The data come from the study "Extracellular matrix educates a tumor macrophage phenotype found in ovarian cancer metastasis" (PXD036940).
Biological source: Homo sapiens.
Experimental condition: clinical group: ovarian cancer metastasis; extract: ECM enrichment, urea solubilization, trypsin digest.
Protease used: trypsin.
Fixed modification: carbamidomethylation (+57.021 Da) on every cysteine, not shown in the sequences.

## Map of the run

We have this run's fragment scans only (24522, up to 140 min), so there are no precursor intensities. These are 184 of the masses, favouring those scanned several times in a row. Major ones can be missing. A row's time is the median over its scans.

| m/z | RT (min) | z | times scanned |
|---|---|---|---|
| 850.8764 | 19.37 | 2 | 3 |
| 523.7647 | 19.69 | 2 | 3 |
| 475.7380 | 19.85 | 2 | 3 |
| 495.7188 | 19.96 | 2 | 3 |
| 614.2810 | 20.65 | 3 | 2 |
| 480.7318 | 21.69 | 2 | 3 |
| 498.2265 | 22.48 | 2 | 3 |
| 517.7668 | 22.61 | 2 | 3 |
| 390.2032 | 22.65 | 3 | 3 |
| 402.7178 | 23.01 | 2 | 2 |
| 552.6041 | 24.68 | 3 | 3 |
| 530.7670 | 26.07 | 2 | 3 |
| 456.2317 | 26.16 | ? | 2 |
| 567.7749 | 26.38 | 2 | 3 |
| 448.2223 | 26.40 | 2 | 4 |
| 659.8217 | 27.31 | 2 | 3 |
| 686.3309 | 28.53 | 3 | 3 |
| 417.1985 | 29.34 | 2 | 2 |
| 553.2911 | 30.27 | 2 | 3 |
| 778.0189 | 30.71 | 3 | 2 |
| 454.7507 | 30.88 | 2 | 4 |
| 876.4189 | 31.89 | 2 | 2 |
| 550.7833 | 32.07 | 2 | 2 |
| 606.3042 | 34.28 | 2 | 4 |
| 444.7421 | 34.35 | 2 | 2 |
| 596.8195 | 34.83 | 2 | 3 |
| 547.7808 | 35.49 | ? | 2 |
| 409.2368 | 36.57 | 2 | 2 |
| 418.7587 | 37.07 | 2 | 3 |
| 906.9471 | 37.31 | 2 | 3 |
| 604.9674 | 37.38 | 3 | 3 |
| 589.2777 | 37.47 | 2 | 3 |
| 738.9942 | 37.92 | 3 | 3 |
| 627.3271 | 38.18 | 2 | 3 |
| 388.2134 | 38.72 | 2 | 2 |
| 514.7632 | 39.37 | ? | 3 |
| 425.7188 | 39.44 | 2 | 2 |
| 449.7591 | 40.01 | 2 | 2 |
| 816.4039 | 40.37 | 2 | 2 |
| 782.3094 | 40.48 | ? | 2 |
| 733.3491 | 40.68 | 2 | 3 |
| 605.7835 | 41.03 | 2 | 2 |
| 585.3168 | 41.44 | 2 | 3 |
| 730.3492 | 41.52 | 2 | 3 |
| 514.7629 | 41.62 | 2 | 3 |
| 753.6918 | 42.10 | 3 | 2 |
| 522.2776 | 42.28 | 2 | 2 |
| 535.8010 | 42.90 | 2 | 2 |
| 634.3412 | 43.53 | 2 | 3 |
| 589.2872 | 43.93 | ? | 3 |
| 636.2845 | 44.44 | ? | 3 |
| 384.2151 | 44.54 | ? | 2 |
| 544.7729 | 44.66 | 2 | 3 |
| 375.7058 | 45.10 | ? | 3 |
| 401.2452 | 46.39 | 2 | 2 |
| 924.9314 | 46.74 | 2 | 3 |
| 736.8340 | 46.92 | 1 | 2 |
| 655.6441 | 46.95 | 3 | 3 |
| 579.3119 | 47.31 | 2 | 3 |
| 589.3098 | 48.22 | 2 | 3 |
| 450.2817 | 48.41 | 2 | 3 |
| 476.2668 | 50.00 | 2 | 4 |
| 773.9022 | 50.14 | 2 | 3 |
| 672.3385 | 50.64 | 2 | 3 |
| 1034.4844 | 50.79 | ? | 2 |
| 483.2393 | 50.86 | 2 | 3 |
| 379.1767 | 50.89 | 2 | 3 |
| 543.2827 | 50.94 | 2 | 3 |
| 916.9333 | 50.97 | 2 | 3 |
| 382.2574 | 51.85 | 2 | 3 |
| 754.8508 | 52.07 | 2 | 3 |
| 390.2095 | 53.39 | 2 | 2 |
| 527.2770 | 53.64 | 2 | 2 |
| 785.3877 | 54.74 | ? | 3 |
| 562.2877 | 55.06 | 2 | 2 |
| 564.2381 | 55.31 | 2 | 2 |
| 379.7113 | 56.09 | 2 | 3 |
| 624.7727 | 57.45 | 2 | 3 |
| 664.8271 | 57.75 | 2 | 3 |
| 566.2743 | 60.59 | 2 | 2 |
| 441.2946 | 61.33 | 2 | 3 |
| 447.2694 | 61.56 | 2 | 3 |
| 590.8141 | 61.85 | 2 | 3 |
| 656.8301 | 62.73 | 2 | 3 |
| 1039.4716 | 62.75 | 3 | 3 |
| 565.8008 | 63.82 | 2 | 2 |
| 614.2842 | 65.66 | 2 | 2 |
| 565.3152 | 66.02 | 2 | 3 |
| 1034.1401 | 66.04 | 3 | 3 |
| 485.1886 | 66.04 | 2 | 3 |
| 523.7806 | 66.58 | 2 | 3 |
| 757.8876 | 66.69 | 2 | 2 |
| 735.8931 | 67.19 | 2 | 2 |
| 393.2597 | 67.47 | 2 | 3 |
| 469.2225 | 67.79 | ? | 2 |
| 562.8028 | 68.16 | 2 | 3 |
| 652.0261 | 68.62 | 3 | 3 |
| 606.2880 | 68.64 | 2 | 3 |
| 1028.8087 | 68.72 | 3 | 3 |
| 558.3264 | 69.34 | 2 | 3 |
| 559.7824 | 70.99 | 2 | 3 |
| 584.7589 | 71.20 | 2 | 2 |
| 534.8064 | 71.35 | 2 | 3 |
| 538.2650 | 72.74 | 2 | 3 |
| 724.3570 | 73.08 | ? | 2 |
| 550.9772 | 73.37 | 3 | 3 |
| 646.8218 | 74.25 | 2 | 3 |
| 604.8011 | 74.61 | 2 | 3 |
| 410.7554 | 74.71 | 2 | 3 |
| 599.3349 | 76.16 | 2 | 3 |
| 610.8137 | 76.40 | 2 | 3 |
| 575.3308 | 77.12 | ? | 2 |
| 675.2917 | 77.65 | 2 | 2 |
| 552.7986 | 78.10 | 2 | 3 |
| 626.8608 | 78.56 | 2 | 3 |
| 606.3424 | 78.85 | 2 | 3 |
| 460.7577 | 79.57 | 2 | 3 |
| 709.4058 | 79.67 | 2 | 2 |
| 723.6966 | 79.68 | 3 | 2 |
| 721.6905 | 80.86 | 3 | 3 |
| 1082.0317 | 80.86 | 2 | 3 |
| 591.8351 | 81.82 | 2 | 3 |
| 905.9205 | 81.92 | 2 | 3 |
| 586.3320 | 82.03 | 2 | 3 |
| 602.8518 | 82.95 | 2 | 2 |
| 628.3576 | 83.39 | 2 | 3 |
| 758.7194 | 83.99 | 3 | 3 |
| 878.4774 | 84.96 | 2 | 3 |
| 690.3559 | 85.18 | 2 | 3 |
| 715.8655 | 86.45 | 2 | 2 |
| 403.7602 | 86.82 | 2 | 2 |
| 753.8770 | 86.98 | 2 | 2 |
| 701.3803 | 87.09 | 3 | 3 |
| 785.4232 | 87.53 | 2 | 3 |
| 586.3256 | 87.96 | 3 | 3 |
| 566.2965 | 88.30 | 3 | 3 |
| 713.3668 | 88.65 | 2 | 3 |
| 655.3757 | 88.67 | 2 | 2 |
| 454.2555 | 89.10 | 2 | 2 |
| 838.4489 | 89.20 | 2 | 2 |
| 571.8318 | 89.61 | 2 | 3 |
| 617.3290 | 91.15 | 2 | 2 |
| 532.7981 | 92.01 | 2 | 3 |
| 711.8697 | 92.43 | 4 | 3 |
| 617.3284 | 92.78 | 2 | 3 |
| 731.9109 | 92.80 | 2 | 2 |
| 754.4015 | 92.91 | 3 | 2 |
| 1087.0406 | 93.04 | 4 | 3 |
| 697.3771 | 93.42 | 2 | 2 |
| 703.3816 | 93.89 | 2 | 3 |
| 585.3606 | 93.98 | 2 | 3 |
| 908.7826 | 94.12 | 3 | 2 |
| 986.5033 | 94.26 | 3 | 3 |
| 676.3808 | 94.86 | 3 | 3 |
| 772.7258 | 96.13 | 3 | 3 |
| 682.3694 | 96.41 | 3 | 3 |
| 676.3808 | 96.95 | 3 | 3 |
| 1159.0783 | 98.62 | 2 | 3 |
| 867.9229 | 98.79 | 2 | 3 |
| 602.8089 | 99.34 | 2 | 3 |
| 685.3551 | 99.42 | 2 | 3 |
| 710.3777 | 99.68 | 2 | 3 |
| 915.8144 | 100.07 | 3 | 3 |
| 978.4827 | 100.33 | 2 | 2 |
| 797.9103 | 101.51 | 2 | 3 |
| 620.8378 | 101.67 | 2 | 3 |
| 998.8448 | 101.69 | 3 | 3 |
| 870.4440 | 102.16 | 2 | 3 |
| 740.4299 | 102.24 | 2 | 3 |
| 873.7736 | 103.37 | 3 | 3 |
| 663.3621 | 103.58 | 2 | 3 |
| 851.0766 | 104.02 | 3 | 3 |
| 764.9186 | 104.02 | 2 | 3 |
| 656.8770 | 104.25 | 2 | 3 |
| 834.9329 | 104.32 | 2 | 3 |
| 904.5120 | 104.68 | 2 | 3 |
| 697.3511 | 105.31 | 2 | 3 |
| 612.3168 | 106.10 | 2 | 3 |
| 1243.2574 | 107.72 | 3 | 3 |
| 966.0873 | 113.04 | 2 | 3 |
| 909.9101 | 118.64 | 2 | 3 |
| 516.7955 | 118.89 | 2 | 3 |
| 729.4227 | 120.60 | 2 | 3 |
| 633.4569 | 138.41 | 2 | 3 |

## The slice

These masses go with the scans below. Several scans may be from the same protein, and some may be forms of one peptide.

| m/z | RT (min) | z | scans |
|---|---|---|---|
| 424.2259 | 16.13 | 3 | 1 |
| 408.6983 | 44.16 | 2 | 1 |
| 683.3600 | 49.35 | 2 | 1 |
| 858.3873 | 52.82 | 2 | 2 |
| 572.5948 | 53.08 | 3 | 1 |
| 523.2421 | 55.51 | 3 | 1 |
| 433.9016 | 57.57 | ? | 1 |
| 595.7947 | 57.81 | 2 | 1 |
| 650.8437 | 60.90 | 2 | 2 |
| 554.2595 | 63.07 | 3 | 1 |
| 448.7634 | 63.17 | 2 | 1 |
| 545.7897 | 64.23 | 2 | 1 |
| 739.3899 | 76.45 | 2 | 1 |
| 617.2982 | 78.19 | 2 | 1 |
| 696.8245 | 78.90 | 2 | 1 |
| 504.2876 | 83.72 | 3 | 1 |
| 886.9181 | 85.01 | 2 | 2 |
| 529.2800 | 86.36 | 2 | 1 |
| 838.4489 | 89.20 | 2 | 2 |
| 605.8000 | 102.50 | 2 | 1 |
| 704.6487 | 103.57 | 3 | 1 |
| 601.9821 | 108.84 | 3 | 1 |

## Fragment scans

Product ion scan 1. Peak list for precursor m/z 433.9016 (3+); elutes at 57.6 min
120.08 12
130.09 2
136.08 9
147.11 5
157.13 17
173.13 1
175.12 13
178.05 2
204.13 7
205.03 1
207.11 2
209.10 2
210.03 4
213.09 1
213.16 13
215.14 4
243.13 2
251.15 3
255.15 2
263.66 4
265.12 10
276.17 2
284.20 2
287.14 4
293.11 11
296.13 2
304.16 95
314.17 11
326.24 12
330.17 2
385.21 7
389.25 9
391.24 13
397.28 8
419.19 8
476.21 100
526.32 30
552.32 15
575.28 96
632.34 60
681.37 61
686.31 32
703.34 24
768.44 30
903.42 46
Leading candidate: LVLAEAQVGDER - 0.99
Source protein: Basal cell adhesion molecule (BCAM, P50895)
Fragment annotation: y1 at 175.12, y2 at 304.16, y3 at 419.19, y4 at 476.21, y5 at 575.28, y6 at 703.34, y8 at 903.42, b2 at 213.16, b3 at 326.24, b4 at 397.28, y2-NH3 at 287.14, y6-NH3 at 686.31, int(VLA) at 284.20, int(LAE) at 314.17, int(LAEA) at 385.21

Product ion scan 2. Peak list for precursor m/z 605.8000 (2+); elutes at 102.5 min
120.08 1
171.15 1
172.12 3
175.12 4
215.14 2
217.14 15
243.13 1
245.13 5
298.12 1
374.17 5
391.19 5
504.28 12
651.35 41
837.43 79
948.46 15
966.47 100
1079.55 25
Leading candidate: MLEWFLTDR - 0.99
Source protein: Basal cell adhesion molecule (BCAM, P50895)
Fragment annotation: y1 at 175.12, y3 at 391.19, y4 at 504.28, y5 at 651.35, y6 at 837.43, y7 at 966.47, y8 at 1079.55, b2 at 245.13, b3 at 374.17, y7-H2O at 948.46, a2 at 217.14, int(LT) at 215.14, int(LE) at 243.13, imm. F at 120.08

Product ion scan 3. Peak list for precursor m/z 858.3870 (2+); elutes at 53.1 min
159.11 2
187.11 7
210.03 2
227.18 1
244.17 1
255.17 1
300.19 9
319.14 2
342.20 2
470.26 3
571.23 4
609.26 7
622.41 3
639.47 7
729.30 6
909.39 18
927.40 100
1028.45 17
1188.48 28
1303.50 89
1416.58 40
Leading candidate: SVILDCTPTGTHDHY - 0.99
Source protein: Basal cell adhesion molecule (BCAM, P50895)
Fragment annotation: y2 at 319.14, y4 at 571.23, y6 at 729.30, y8 at 927.40, y9 at 1028.45, y10 at 1188.48, y11 at 1303.50, y12 at 1416.58, b2 at 187.11, b3 at 300.19, y8-H2O at 909.39, a2 at 159.11, int(IL) at 227.18, int(ILD) at 342.20, int(PTGTHD) at 609.26

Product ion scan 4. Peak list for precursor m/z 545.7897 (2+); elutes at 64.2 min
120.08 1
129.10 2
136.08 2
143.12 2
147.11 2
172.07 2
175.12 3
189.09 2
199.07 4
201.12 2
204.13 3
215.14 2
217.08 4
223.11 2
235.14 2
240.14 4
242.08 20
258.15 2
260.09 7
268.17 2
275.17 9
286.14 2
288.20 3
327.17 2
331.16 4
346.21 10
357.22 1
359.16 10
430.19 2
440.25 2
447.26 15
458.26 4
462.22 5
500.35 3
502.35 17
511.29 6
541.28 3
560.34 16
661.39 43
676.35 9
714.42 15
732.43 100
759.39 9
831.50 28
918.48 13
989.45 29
Leading candidate: [+43.0058]-SEVATLTAAGK - 0.85; alternatively other - 0.15
Source protein: ATP synthase F(1) complex subunit gamma, mitochondrial (ATP5F1C, P36542)
Fragment annotation: y1 at 147.11, y2 at 204.13, y3 at 275.17, y4 at 346.21, y5 at 447.26, y6 at 560.34, y7 at 661.39, y8 at 732.43, y9 at 831.50, b2 at 260.09, b3 at 359.16, b4 at 430.19, y1-H2O at 129.10, y3-NH3 at 258.15, y8-H2O at 714.42, b2-H2O at 242.08, a3 at 331.16, int(TL) at 215.14, int(LTAA) at 357.22

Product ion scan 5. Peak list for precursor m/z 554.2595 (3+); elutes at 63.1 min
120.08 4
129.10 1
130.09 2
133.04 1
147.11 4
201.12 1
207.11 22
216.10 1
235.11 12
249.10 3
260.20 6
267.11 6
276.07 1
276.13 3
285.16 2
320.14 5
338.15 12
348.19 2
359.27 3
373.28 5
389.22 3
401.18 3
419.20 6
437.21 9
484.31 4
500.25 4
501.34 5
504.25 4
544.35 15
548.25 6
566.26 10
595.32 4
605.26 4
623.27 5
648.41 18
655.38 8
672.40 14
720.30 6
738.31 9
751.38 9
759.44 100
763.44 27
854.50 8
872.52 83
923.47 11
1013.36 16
Leading candidate: EHAVEGDCDFQLLK - 0.99
Source protein: Alpha-2-HS-glycoprotein (AHSG, P02765)
Fragment annotation: y1 at 147.11, y2 at 260.20, y3 at 373.28, y4 at 501.34, y5 at 648.41, y6 at 763.44, y7 at 923.47, b2 at 267.11, b3 at 338.15, b4 at 437.21, b5 at 566.26, b6 at 623.27, b7 at 738.31, b9 at 1013.36, y1-H2O at 129.10, y1-NH3 at 130.09, y4-NH3 at 484.31, b2-H2O at 249.10, b3-H2O at 320.14, b4-H2O at 419.20, b6-H2O at 605.26, b7-H2O at 720.30, int(FQL) at 389.22, int(DFQL) at 504.25, imm. F at 120.08, imm. C(cam) at 133.04

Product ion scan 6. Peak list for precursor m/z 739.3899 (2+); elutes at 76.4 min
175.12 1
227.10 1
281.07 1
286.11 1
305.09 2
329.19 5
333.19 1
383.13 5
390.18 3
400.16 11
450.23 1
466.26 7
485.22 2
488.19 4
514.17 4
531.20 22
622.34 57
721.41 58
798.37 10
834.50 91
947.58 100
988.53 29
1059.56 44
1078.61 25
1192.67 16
Leading candidate: [+43.0058]-AGNNMLLVGVHGPR - 0.40; alternatively other - 0.60
Source protein: Filamin-A (FLNA, P21333), if the peptide is right
Fragment annotation: y1 at 175.12, y3 at 329.19, y4 at 466.26, y6 at 622.34, y7 at 721.41, y8 at 834.50, y9 at 947.58, y10 at 1078.61, y11 at 1192.67, b3 at 286.11, b4 at 400.16, b5 at 531.20, b4-NH3 at 383.13, b5-NH3 at 514.17

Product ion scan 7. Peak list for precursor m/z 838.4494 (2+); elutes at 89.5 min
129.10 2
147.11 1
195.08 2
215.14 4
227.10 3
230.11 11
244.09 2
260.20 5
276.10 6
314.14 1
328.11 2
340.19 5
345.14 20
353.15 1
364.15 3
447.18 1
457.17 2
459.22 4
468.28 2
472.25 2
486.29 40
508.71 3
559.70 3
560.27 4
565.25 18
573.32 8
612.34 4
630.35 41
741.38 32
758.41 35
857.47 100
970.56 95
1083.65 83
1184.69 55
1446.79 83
Leading candidate: TQN[+0.9840]FTLLVQGSPELK - 0.90
Source protein: Basal cell adhesion molecule (BCAM, P50895)
Fragment annotation: y1 at 147.11, y2 at 260.20, y4 at 486.29, y5 at 573.32, y6 at 630.35, y7 at 758.41, y8 at 857.47, y9 at 970.56, y10 at 1083.65, y11 at 1184.69, y13 at 1446.79, b2 at 230.11, b3 at 345.14, y1-H2O at 129.10, y4-H2O at 468.28, y6-H2O at 612.34, y7-NH3 at 741.38, b3-NH3 at 328.11, int(TL) at 215.14, int(PE) at 227.10, int(QN[+0.9840]) at 244.09, int(SPE) at 314.14, int(PEL) at 340.19, int(N[+0.9840]FT) at 364.15

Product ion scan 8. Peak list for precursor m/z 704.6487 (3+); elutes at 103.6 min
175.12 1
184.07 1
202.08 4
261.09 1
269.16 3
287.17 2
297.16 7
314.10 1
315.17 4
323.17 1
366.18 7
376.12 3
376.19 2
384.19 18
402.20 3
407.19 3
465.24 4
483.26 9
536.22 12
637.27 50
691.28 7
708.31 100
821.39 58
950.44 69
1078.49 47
Leading candidate: [+43.0058]-GTLSVMEDSAQEIATCNSR - 0.80; alternatively other - 0.20
Source protein: Basal cell adhesion molecule (BCAM, P50895), if the peptide is right
Fragment annotation: y1 at 175.12, y3 at 376.19, y4 at 536.22, y5 at 637.27, y6 at 708.31, y7 at 821.39, y8 at 950.44, y9 at 1078.49, b2 at 202.08, b3 at 315.17, b4 at 402.20, y6-NH3 at 691.28, b2-H2O at 184.07, b3-H2O at 297.16, b4-H2O at 384.19, b5-H2O at 483.26, a3 at 287.17, int(ME) at 261.09, int(MED) at 376.12

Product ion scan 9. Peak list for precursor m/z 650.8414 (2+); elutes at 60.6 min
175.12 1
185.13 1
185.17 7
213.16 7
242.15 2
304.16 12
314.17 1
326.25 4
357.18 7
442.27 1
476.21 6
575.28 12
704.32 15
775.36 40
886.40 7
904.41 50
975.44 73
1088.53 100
Compared with scan 1, this peptide measures about 0.99 Da heavier. Recurring here: scan 1's b2, b3, y1, y2, y4 and y5. Moved by the same mass: that scan's y6 to 704.32, y8 to 904.41.
Leading candidate: LVLAEAQ[+0.9840]VGDER - 0.99
Source protein: Basal cell adhesion molecule (BCAM, P50895)
Fragment annotation: y1 at 175.12, y2 at 304.16, y4 at 476.21, y5 at 575.28, y6 at 704.32, y7 at 775.36, y8 at 904.41, y9 at 975.44, y10 at 1088.53, b2 at 213.16, b3 at 326.25, y8-H2O at 886.40, a2 at 185.17, int(LA) at 185.13, int(LAE) at 314.17, int(AQ[+0.9840]VG) at 357.18

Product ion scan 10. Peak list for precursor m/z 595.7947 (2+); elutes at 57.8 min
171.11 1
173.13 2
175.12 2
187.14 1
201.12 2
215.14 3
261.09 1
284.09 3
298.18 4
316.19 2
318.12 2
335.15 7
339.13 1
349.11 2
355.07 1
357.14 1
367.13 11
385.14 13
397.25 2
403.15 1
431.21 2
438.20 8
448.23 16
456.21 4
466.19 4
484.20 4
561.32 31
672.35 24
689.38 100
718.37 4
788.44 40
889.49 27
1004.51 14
Leading candidate: EGDTVQLLCR - 0.99
Source protein: Basal cell adhesion molecule (BCAM, P50895)
Fragment annotation: y1 at 175.12, y2 at 335.15, y3 at 448.23, y4 at 561.32, y5 at 689.38, y6 at 788.44, y7 at 889.49, y8 at 1004.51, b4 at 403.15, y2-NH3 at 318.12, y3-NH3 at 431.21, y5-NH3 at 672.35, b3-H2O at 284.09, b4-H2O at 385.14, b5-H2O at 484.20, int(TV-CO) at 173.13, int(TV) at 201.12

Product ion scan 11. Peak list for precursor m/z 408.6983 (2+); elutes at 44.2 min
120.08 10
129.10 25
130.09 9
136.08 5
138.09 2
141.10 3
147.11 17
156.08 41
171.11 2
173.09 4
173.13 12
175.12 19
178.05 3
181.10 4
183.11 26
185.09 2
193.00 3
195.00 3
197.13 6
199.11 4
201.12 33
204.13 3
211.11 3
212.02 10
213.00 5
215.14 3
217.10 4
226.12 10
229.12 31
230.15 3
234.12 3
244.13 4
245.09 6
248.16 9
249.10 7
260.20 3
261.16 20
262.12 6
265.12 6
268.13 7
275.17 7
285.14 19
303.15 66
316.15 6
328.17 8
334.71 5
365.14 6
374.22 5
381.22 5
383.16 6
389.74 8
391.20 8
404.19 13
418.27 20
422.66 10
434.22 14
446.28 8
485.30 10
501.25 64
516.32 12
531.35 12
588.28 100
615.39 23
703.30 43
Leading candidate: LDSPTFH - 0.99
Source protein: Basal cell adhesion molecule (BCAM, P50895)
Fragment annotation: y1 at 156.08, y2 at 303.15, y3 at 404.19, y4 at 501.25, y5 at 588.28, y6 at 703.30, b2 at 229.12, b3 at 316.15, y2-H2O at 285.14, b2-H2O at 211.11, a2 at 201.12, int(PT-CO) at 171.11, int(PT-H2O) at 181.10, int(SP) at 185.09, int(PT) at 199.11, imm. F at 120.08

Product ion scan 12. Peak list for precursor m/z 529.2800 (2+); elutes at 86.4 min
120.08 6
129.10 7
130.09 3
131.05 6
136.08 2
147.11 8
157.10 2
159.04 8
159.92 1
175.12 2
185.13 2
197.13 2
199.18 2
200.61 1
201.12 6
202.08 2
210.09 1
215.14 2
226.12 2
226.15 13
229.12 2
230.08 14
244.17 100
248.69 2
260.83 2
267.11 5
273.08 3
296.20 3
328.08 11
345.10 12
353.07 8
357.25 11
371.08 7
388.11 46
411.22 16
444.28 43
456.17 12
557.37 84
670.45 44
Leading candidate: [+43.0058]-DNDLISLPK - 0.90
Source protein: Ras suppressor protein 1 (RSU1, Q15404)
Fragment annotation: y1 at 147.11, y2 at 244.17, y3 at 357.25, y4 at 444.28, y5 at 557.37, y6 at 670.45, b1 at 159.04, b2 at 273.08, b3 at 388.11, y1-H2O at 129.10, y1-NH3 at 130.09, y2-H2O at 226.15, b3-NH3 at 371.08, a1 at 131.05, int(IS) at 201.12, int(ND-CO) at 202.08, int(DL) at 229.12, int(ND) at 230.08

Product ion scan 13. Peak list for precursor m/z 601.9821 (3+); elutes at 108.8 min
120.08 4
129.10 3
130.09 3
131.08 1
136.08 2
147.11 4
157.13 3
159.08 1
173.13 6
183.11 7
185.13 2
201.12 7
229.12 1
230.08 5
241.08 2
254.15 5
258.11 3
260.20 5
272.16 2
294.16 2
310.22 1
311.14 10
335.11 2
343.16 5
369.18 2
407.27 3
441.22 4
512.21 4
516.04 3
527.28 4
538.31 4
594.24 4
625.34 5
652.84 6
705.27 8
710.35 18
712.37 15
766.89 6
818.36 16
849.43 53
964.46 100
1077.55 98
Leading candidate: LSALDNLLN[+0.9840]HSSMFLK - 0.98
Source protein: Hypoxia up-regulated protein 1 (HYOU1, Q9Y4L1)
Fragment annotation: y1 at 147.11, y2 at 260.20, y3 at 407.27, y4 at 538.31, y5 at 625.34, y6 at 712.37, y7 at 849.43, y8 at 964.46, y9 at 1077.55, y11^2+ at 652.84, y12^2+ at 710.35, y13^2+ at 766.89, b2 at 201.12, b3 at 272.16, y1-H2O at 129.10, y1-NH3 at 130.09, b2-H2O at 183.11, b3-H2O at 254.15, a2 at 173.13, int(SA-CO) at 131.08, int(AL-CO) at 157.13, int(SA) at 159.08, int(AL) at 185.13, int(LD) at 229.12, int(DN) at 230.08, int(LDN) at 343.16, imm. F at 120.08

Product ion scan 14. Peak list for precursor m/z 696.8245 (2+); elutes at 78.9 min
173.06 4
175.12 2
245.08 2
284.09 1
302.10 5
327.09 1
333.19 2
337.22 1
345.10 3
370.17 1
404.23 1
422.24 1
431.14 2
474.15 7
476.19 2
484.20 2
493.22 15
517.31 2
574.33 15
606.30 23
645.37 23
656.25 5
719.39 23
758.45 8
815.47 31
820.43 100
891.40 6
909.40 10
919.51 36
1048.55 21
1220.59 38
Leading candidate: [+43.0058]-EGDEVTLICSAR - 0.90
Source protein: Basal cell adhesion molecule (BCAM, P50895)
Fragment annotation: y1 at 175.12, y3 at 333.19, y4 at 493.22, y5 at 606.30, y6 at 719.39, y7 at 820.43, y8 at 919.51, y9 at 1048.55, y11 at 1220.59, b1 at 173.06, b3 at 345.10, b4 at 474.15, y4-NH3 at 476.19, b3-H2O at 327.09, b6-H2O at 656.25, int(DE) at 245.08, int(GDE-H2O) at 284.09, int(GDE) at 302.10

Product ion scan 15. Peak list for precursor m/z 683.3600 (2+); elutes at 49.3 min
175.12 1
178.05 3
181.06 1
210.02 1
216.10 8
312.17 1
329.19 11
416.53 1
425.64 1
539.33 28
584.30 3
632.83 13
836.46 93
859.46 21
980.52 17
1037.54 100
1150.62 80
Leading candidate: SQLGGSPAEPIPGR - 0.90
Source protein: Basal cell adhesion molecule (BCAM, P50895)
Fragment annotation: y1 at 175.12, y3 at 329.19, y5 at 539.33, y8 at 836.46, y10 at 980.52, y12 at 1150.62, b2 at 216.10, y3-NH3 at 312.17

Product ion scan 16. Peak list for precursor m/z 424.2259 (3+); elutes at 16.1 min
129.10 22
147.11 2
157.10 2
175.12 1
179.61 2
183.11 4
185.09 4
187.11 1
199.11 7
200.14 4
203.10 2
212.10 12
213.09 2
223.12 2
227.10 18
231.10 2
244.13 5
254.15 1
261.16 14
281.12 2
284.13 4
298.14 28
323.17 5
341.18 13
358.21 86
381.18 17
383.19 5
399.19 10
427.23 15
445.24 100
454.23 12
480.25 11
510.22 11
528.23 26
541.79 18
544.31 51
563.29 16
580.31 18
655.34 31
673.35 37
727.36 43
Leading candidate: AKPEATEVSPNK - 0.99
Source protein: Basal cell adhesion molecule (BCAM, P50895)
Fragment annotation: y1 at 147.11, y2 at 261.16, y3 at 358.21, y3^2+ at 179.61, y4 at 445.24, y4^2+ at 223.12, y5 at 544.31, y6 at 673.35, b2 at 200.14, b7 at 727.36, y1-H2O at 129.10, y2-NH3 at 244.13, y3-NH3 at 341.18, y4-H2O at 427.23, y6-H2O at 655.34, b2-NH3 at 183.11, b5-NH3 at 480.25, b6-H2O at 580.31, int(SP-CO) at 157.10, int(SP) at 185.09, int(VS) at 187.11, int(PE-CO) at 199.11, int(TE-CO) at 203.10, int(PN) at 212.10, int(TE-H2O) at 213.09, int(PE) at 227.10, int(TE) at 231.10, int(PEA) at 298.14, int(PEAT) at 399.19, int(PEATE) at 528.23

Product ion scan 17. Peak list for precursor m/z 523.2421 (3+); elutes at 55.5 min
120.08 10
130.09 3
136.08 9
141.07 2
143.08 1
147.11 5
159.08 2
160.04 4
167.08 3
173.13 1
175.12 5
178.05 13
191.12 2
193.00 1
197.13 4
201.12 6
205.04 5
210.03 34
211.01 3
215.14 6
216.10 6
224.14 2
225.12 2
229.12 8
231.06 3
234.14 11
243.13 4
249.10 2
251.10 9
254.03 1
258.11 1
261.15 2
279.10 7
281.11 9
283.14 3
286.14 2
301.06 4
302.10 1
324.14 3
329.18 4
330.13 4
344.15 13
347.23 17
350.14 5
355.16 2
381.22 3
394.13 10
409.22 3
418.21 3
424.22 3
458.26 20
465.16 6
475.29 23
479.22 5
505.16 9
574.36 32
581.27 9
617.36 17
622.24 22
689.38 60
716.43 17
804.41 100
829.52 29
Leading candidate: VEDYDAADDVQLSK - 0.99
Source protein: Basal cell adhesion molecule (BCAM, P50895)
Fragment annotation: y1 at 147.11, y2 at 234.14, y3 at 347.23, y4 at 475.29, y5 at 574.36, y6 at 689.38, y7 at 804.41, b2 at 229.12, b3 at 344.15, b5 at 622.24, y1-NH3 at 130.09, y4-NH3 at 458.26, a2 at 201.12, int(AA) at 143.08, int(DD) at 231.06, int(DY-CO) at 251.10, int(DAA) at 258.11, int(DY) at 279.10, int(ADD) at 302.10, int(QLS) at 329.18, int(DDV) at 330.13, int(YDA) at 350.14, int(DYD) at 394.13, int(DYDA) at 465.16, imm. Y at 136.08

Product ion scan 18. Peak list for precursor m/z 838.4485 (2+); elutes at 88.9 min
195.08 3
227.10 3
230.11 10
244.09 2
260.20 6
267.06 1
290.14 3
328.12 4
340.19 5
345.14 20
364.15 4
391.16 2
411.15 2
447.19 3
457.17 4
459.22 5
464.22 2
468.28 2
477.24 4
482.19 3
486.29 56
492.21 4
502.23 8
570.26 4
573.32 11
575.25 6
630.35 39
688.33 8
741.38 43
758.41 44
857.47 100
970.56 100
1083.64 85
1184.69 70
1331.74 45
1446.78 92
Same precursor as scan 7. Recurring here: that scan's y5, y6, y7, y8, y9, y10, y11 and y13.
Leading candidate: TQN[+0.9840]FTLLVQGSPELK - 0.99
Source protein: Basal cell adhesion molecule (BCAM, P50895)
Fragment annotation: y2 at 260.20, y4 at 486.29, y5 at 573.32, y6 at 630.35, y7 at 758.41, y8 at 857.47, y9 at 970.56, y10 at 1083.64, y11 at 1184.69, y13 at 1446.78, b2 at 230.11, b3 at 345.14, b4 at 492.21, y4-H2O at 468.28, y7-NH3 at 741.38, b3-NH3 at 328.12, b5-H2O at 575.25, b6-H2O at 688.33, a4 at 464.22, int(PE) at 227.10, int(QN[+0.9840]) at 244.09, int(PEL) at 340.19, int(N[+0.9840]FT) at 364.15, int(QN[+0.9840]F) at 391.16, int(N[+0.9840]FTL) at 477.24

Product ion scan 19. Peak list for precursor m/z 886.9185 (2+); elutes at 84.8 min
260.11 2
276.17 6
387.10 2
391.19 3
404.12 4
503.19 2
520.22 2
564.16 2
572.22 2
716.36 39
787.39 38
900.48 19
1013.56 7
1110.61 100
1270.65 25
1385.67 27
Leading candidate: VCQDCPLLAPLN[+0.9840]DTR - 0.95
Source protein: Alpha-2-HS-glycoprotein (AHSG, P02765)
Fragment annotation: y2 at 276.17, y3 at 391.19, y6 at 716.36, y7 at 787.39, y8 at 900.48, y9 at 1013.56, y10 at 1110.61, y11 at 1270.65, y12 at 1385.67, b2 at 260.11, b4 at 503.19, int(CQD) at 404.12, int(CQDC) at 564.16

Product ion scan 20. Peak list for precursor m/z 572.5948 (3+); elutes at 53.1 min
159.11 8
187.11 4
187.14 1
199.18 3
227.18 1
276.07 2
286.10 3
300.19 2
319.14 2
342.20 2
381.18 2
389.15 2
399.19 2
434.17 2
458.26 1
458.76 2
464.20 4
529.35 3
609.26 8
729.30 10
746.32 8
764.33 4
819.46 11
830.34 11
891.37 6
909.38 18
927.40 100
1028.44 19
The same neutral mass as scan 3, at another charge and at about the same time. The peaks in common include scan 3's b2, b3, y2, y6, y8 and y9.
Leading candidate: SVILDCTPTGTHDHY - 0.99
Source protein: Basal cell adhesion molecule (BCAM, P50895)
Fragment annotation: y2 at 319.14, y3 at 434.17, y6 at 729.30, y7 at 830.34, y8 at 927.40, y8^2+ at 464.20, y9 at 1028.44, b2 at 187.11, b3 at 300.19, y8-H2O at 909.38, a2 at 159.11, int(IL-CO) at 199.18, int(IL) at 227.18, int(DC) at 276.07, int(ILD) at 342.20, int(LDC) at 389.15, int(PTGTHD) at 609.26

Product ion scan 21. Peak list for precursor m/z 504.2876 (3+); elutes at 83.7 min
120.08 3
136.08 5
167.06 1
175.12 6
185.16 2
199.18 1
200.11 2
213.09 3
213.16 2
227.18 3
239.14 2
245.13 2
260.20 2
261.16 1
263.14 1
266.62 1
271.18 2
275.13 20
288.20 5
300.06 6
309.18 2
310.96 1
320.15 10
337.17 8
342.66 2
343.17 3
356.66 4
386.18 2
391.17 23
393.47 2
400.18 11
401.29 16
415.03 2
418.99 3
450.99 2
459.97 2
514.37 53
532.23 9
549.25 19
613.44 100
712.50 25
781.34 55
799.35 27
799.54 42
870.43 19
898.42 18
Leading candidate: [+43.0058]-RHPDYSVVLLLR - 0.90
Source protein: Albumin (ALB, P02768)
Fragment annotation: y1 at 175.12, y2 at 288.20, y3 at 401.29, y4 at 514.37, y5 at 613.44, y6 at 712.50, y7 at 799.54, b1 at 200.11, b2 at 337.17, b4 at 549.25, b4^2+ at 275.13, b5^2+ at 356.66, b6 at 799.35, b6^2+ at 400.18, b7 at 898.42, y2-NH3 at 271.18, b2-NH3 at 320.15, b4-NH3 at 532.23, b4-NH3^2+ at 266.62, b6-H2O at 781.34, b6-H2O^2+ at 391.17, a2 at 309.18, a7 at 870.43, int(VL-CO) at 185.16, int(LL-CO) at 199.18, int(PD) at 213.09, int(VL) at 213.16, int(LL) at 227.18, imm. Y at 136.08

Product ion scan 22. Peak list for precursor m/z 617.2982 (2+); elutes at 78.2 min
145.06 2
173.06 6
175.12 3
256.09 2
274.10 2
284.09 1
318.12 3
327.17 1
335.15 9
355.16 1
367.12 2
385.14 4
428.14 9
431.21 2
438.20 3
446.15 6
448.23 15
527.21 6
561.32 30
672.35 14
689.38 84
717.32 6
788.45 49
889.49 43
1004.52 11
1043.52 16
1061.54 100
Relative to scan 10, the neutral mass is about 43.01 Da heavier. Shared peaks include scan 10's y1, y2, y3, y4, y5, y6, y7 and y8. Moved by the same mass: scan 10's b4 to 446.15.
Leading candidate: [+43.0058]-EGDTVQLLCR - 0.90
Source protein: Basal cell adhesion molecule (BCAM, P50895)
Fragment annotation: y1 at 175.12, y2 at 335.15, y3 at 448.23, y4 at 561.32, y5 at 689.38, y6 at 788.45, y7 at 889.49, y8 at 1004.52, y9 at 1061.54, b1 at 173.06, b4 at 446.15, y2-NH3 at 318.12, y3-NH3 at 431.21, y5-NH3 at 672.35, y9-H2O at 1043.52, b4-H2O at 428.14, b5-H2O at 527.21, a1 at 145.06

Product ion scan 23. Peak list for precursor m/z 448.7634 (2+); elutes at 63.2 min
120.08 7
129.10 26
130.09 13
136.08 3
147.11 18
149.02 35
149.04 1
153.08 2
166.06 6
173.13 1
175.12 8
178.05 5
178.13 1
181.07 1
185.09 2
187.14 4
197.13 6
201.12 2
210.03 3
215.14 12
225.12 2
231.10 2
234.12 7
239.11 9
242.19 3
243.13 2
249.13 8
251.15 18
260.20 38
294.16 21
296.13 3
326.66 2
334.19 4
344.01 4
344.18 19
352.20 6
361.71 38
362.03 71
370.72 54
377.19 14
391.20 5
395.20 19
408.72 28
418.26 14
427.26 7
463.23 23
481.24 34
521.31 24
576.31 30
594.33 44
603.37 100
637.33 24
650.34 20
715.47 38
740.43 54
Leading candidate: [+43.0058]-IHTLELK - 0.90
Source protein: Cell cycle and apoptosis regulator protein 2 (CCAR2, Q8N163)
Fragment annotation: y1 at 147.11, y2 at 260.20, y5 at 603.37, y6 at 740.43, y6^2+ at 370.72, b2 at 294.16, b3 at 395.20, b5 at 637.33, y1-NH3 at 130.09, y2-H2O at 242.19, y6-H2O^2+ at 361.71, b3-H2O at 377.19, a1 at 129.10, int(TL-CO) at 187.14, int(TL-H2O) at 197.13, int(TL) at 215.14, int(LE-H2O) at 225.12, int(HT) at 239.11, int(LE) at 243.13, int(HTL-H2O) at 334.19, int(TLE) at 344.18, int(HTL) at 352.20, int(HTLE) at 481.24

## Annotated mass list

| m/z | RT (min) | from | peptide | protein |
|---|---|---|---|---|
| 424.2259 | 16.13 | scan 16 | AKPEATEVSPNK | BCAM |
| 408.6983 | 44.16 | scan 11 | LDSPTFH | BCAM |
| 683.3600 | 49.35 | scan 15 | SQLGGSPAEPIPGR | BCAM |
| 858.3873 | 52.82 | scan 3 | SVILDCTPTGTHDHY | BCAM |
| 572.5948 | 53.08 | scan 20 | SVILDCTPTGTHDHY | BCAM |
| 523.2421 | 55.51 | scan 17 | VEDYDAADDVQLSK | BCAM |
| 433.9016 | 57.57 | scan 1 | LVLAEAQVGDER | BCAM |
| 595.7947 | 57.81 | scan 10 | EGDTVQLLCR | BCAM |
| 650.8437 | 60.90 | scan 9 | LVLAEAQ[+0.9840]VGDER | BCAM |
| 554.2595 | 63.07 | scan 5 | EHAVEGDCDFQLLK | AHSG |
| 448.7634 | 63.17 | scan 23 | [+43.0058]-IHTLELK | CCAR2 |
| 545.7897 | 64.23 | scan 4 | [+43.0058]-SEVATLTAAGK | ATP5F1C |
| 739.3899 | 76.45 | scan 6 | [+43.0058]-AGNNMLLVGVHGPR (only a guess) | FLNA, if the peptide is right |
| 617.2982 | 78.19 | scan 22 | [+43.0058]-EGDTVQLLCR | BCAM |
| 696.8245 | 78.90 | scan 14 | [+43.0058]-EGDEVTLICSAR | BCAM |
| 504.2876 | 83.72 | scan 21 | [+43.0058]-RHPDYSVVLLLR | ALB |
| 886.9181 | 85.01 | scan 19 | VCQDCPLLAPLN[+0.9840]DTR | AHSG |
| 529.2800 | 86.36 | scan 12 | [+43.0058]-DNDLISLPK | RSU1 |
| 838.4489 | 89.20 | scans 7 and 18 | TQN[+0.9840]FTLLVQGSPELK | BCAM |
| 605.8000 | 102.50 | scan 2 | MLEWFLTDR | BCAM |
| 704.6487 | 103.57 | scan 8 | [+43.0058]-GTLSVMEDSAQEIATCNSR (uncertain) | BCAM, if the peptide is right |
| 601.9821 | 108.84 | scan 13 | LSALDNLLN[+0.9840]HSSMFLK | HYOU1 |

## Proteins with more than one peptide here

- Scans 1, 2, 3, 7, 9, 10, 11, 14, 15, 16, 17, 18, 20 and 22: 10 peptides of Basal cell adhesion molecule (BCAM, P50895). These scans cover residues 48-71, 110-121, 145-156, 251-257, 283-292, 339-352, 437-451, 465-476 and 486-499 of its 628 residues. Scan 8 may belong here too.
- Scans 5 and 19: 2 peptides of Alpha-2-HS-glycoprotein (AHSG, P02765). These scans cover residues 107-120 and 145-159 of its 367 residues.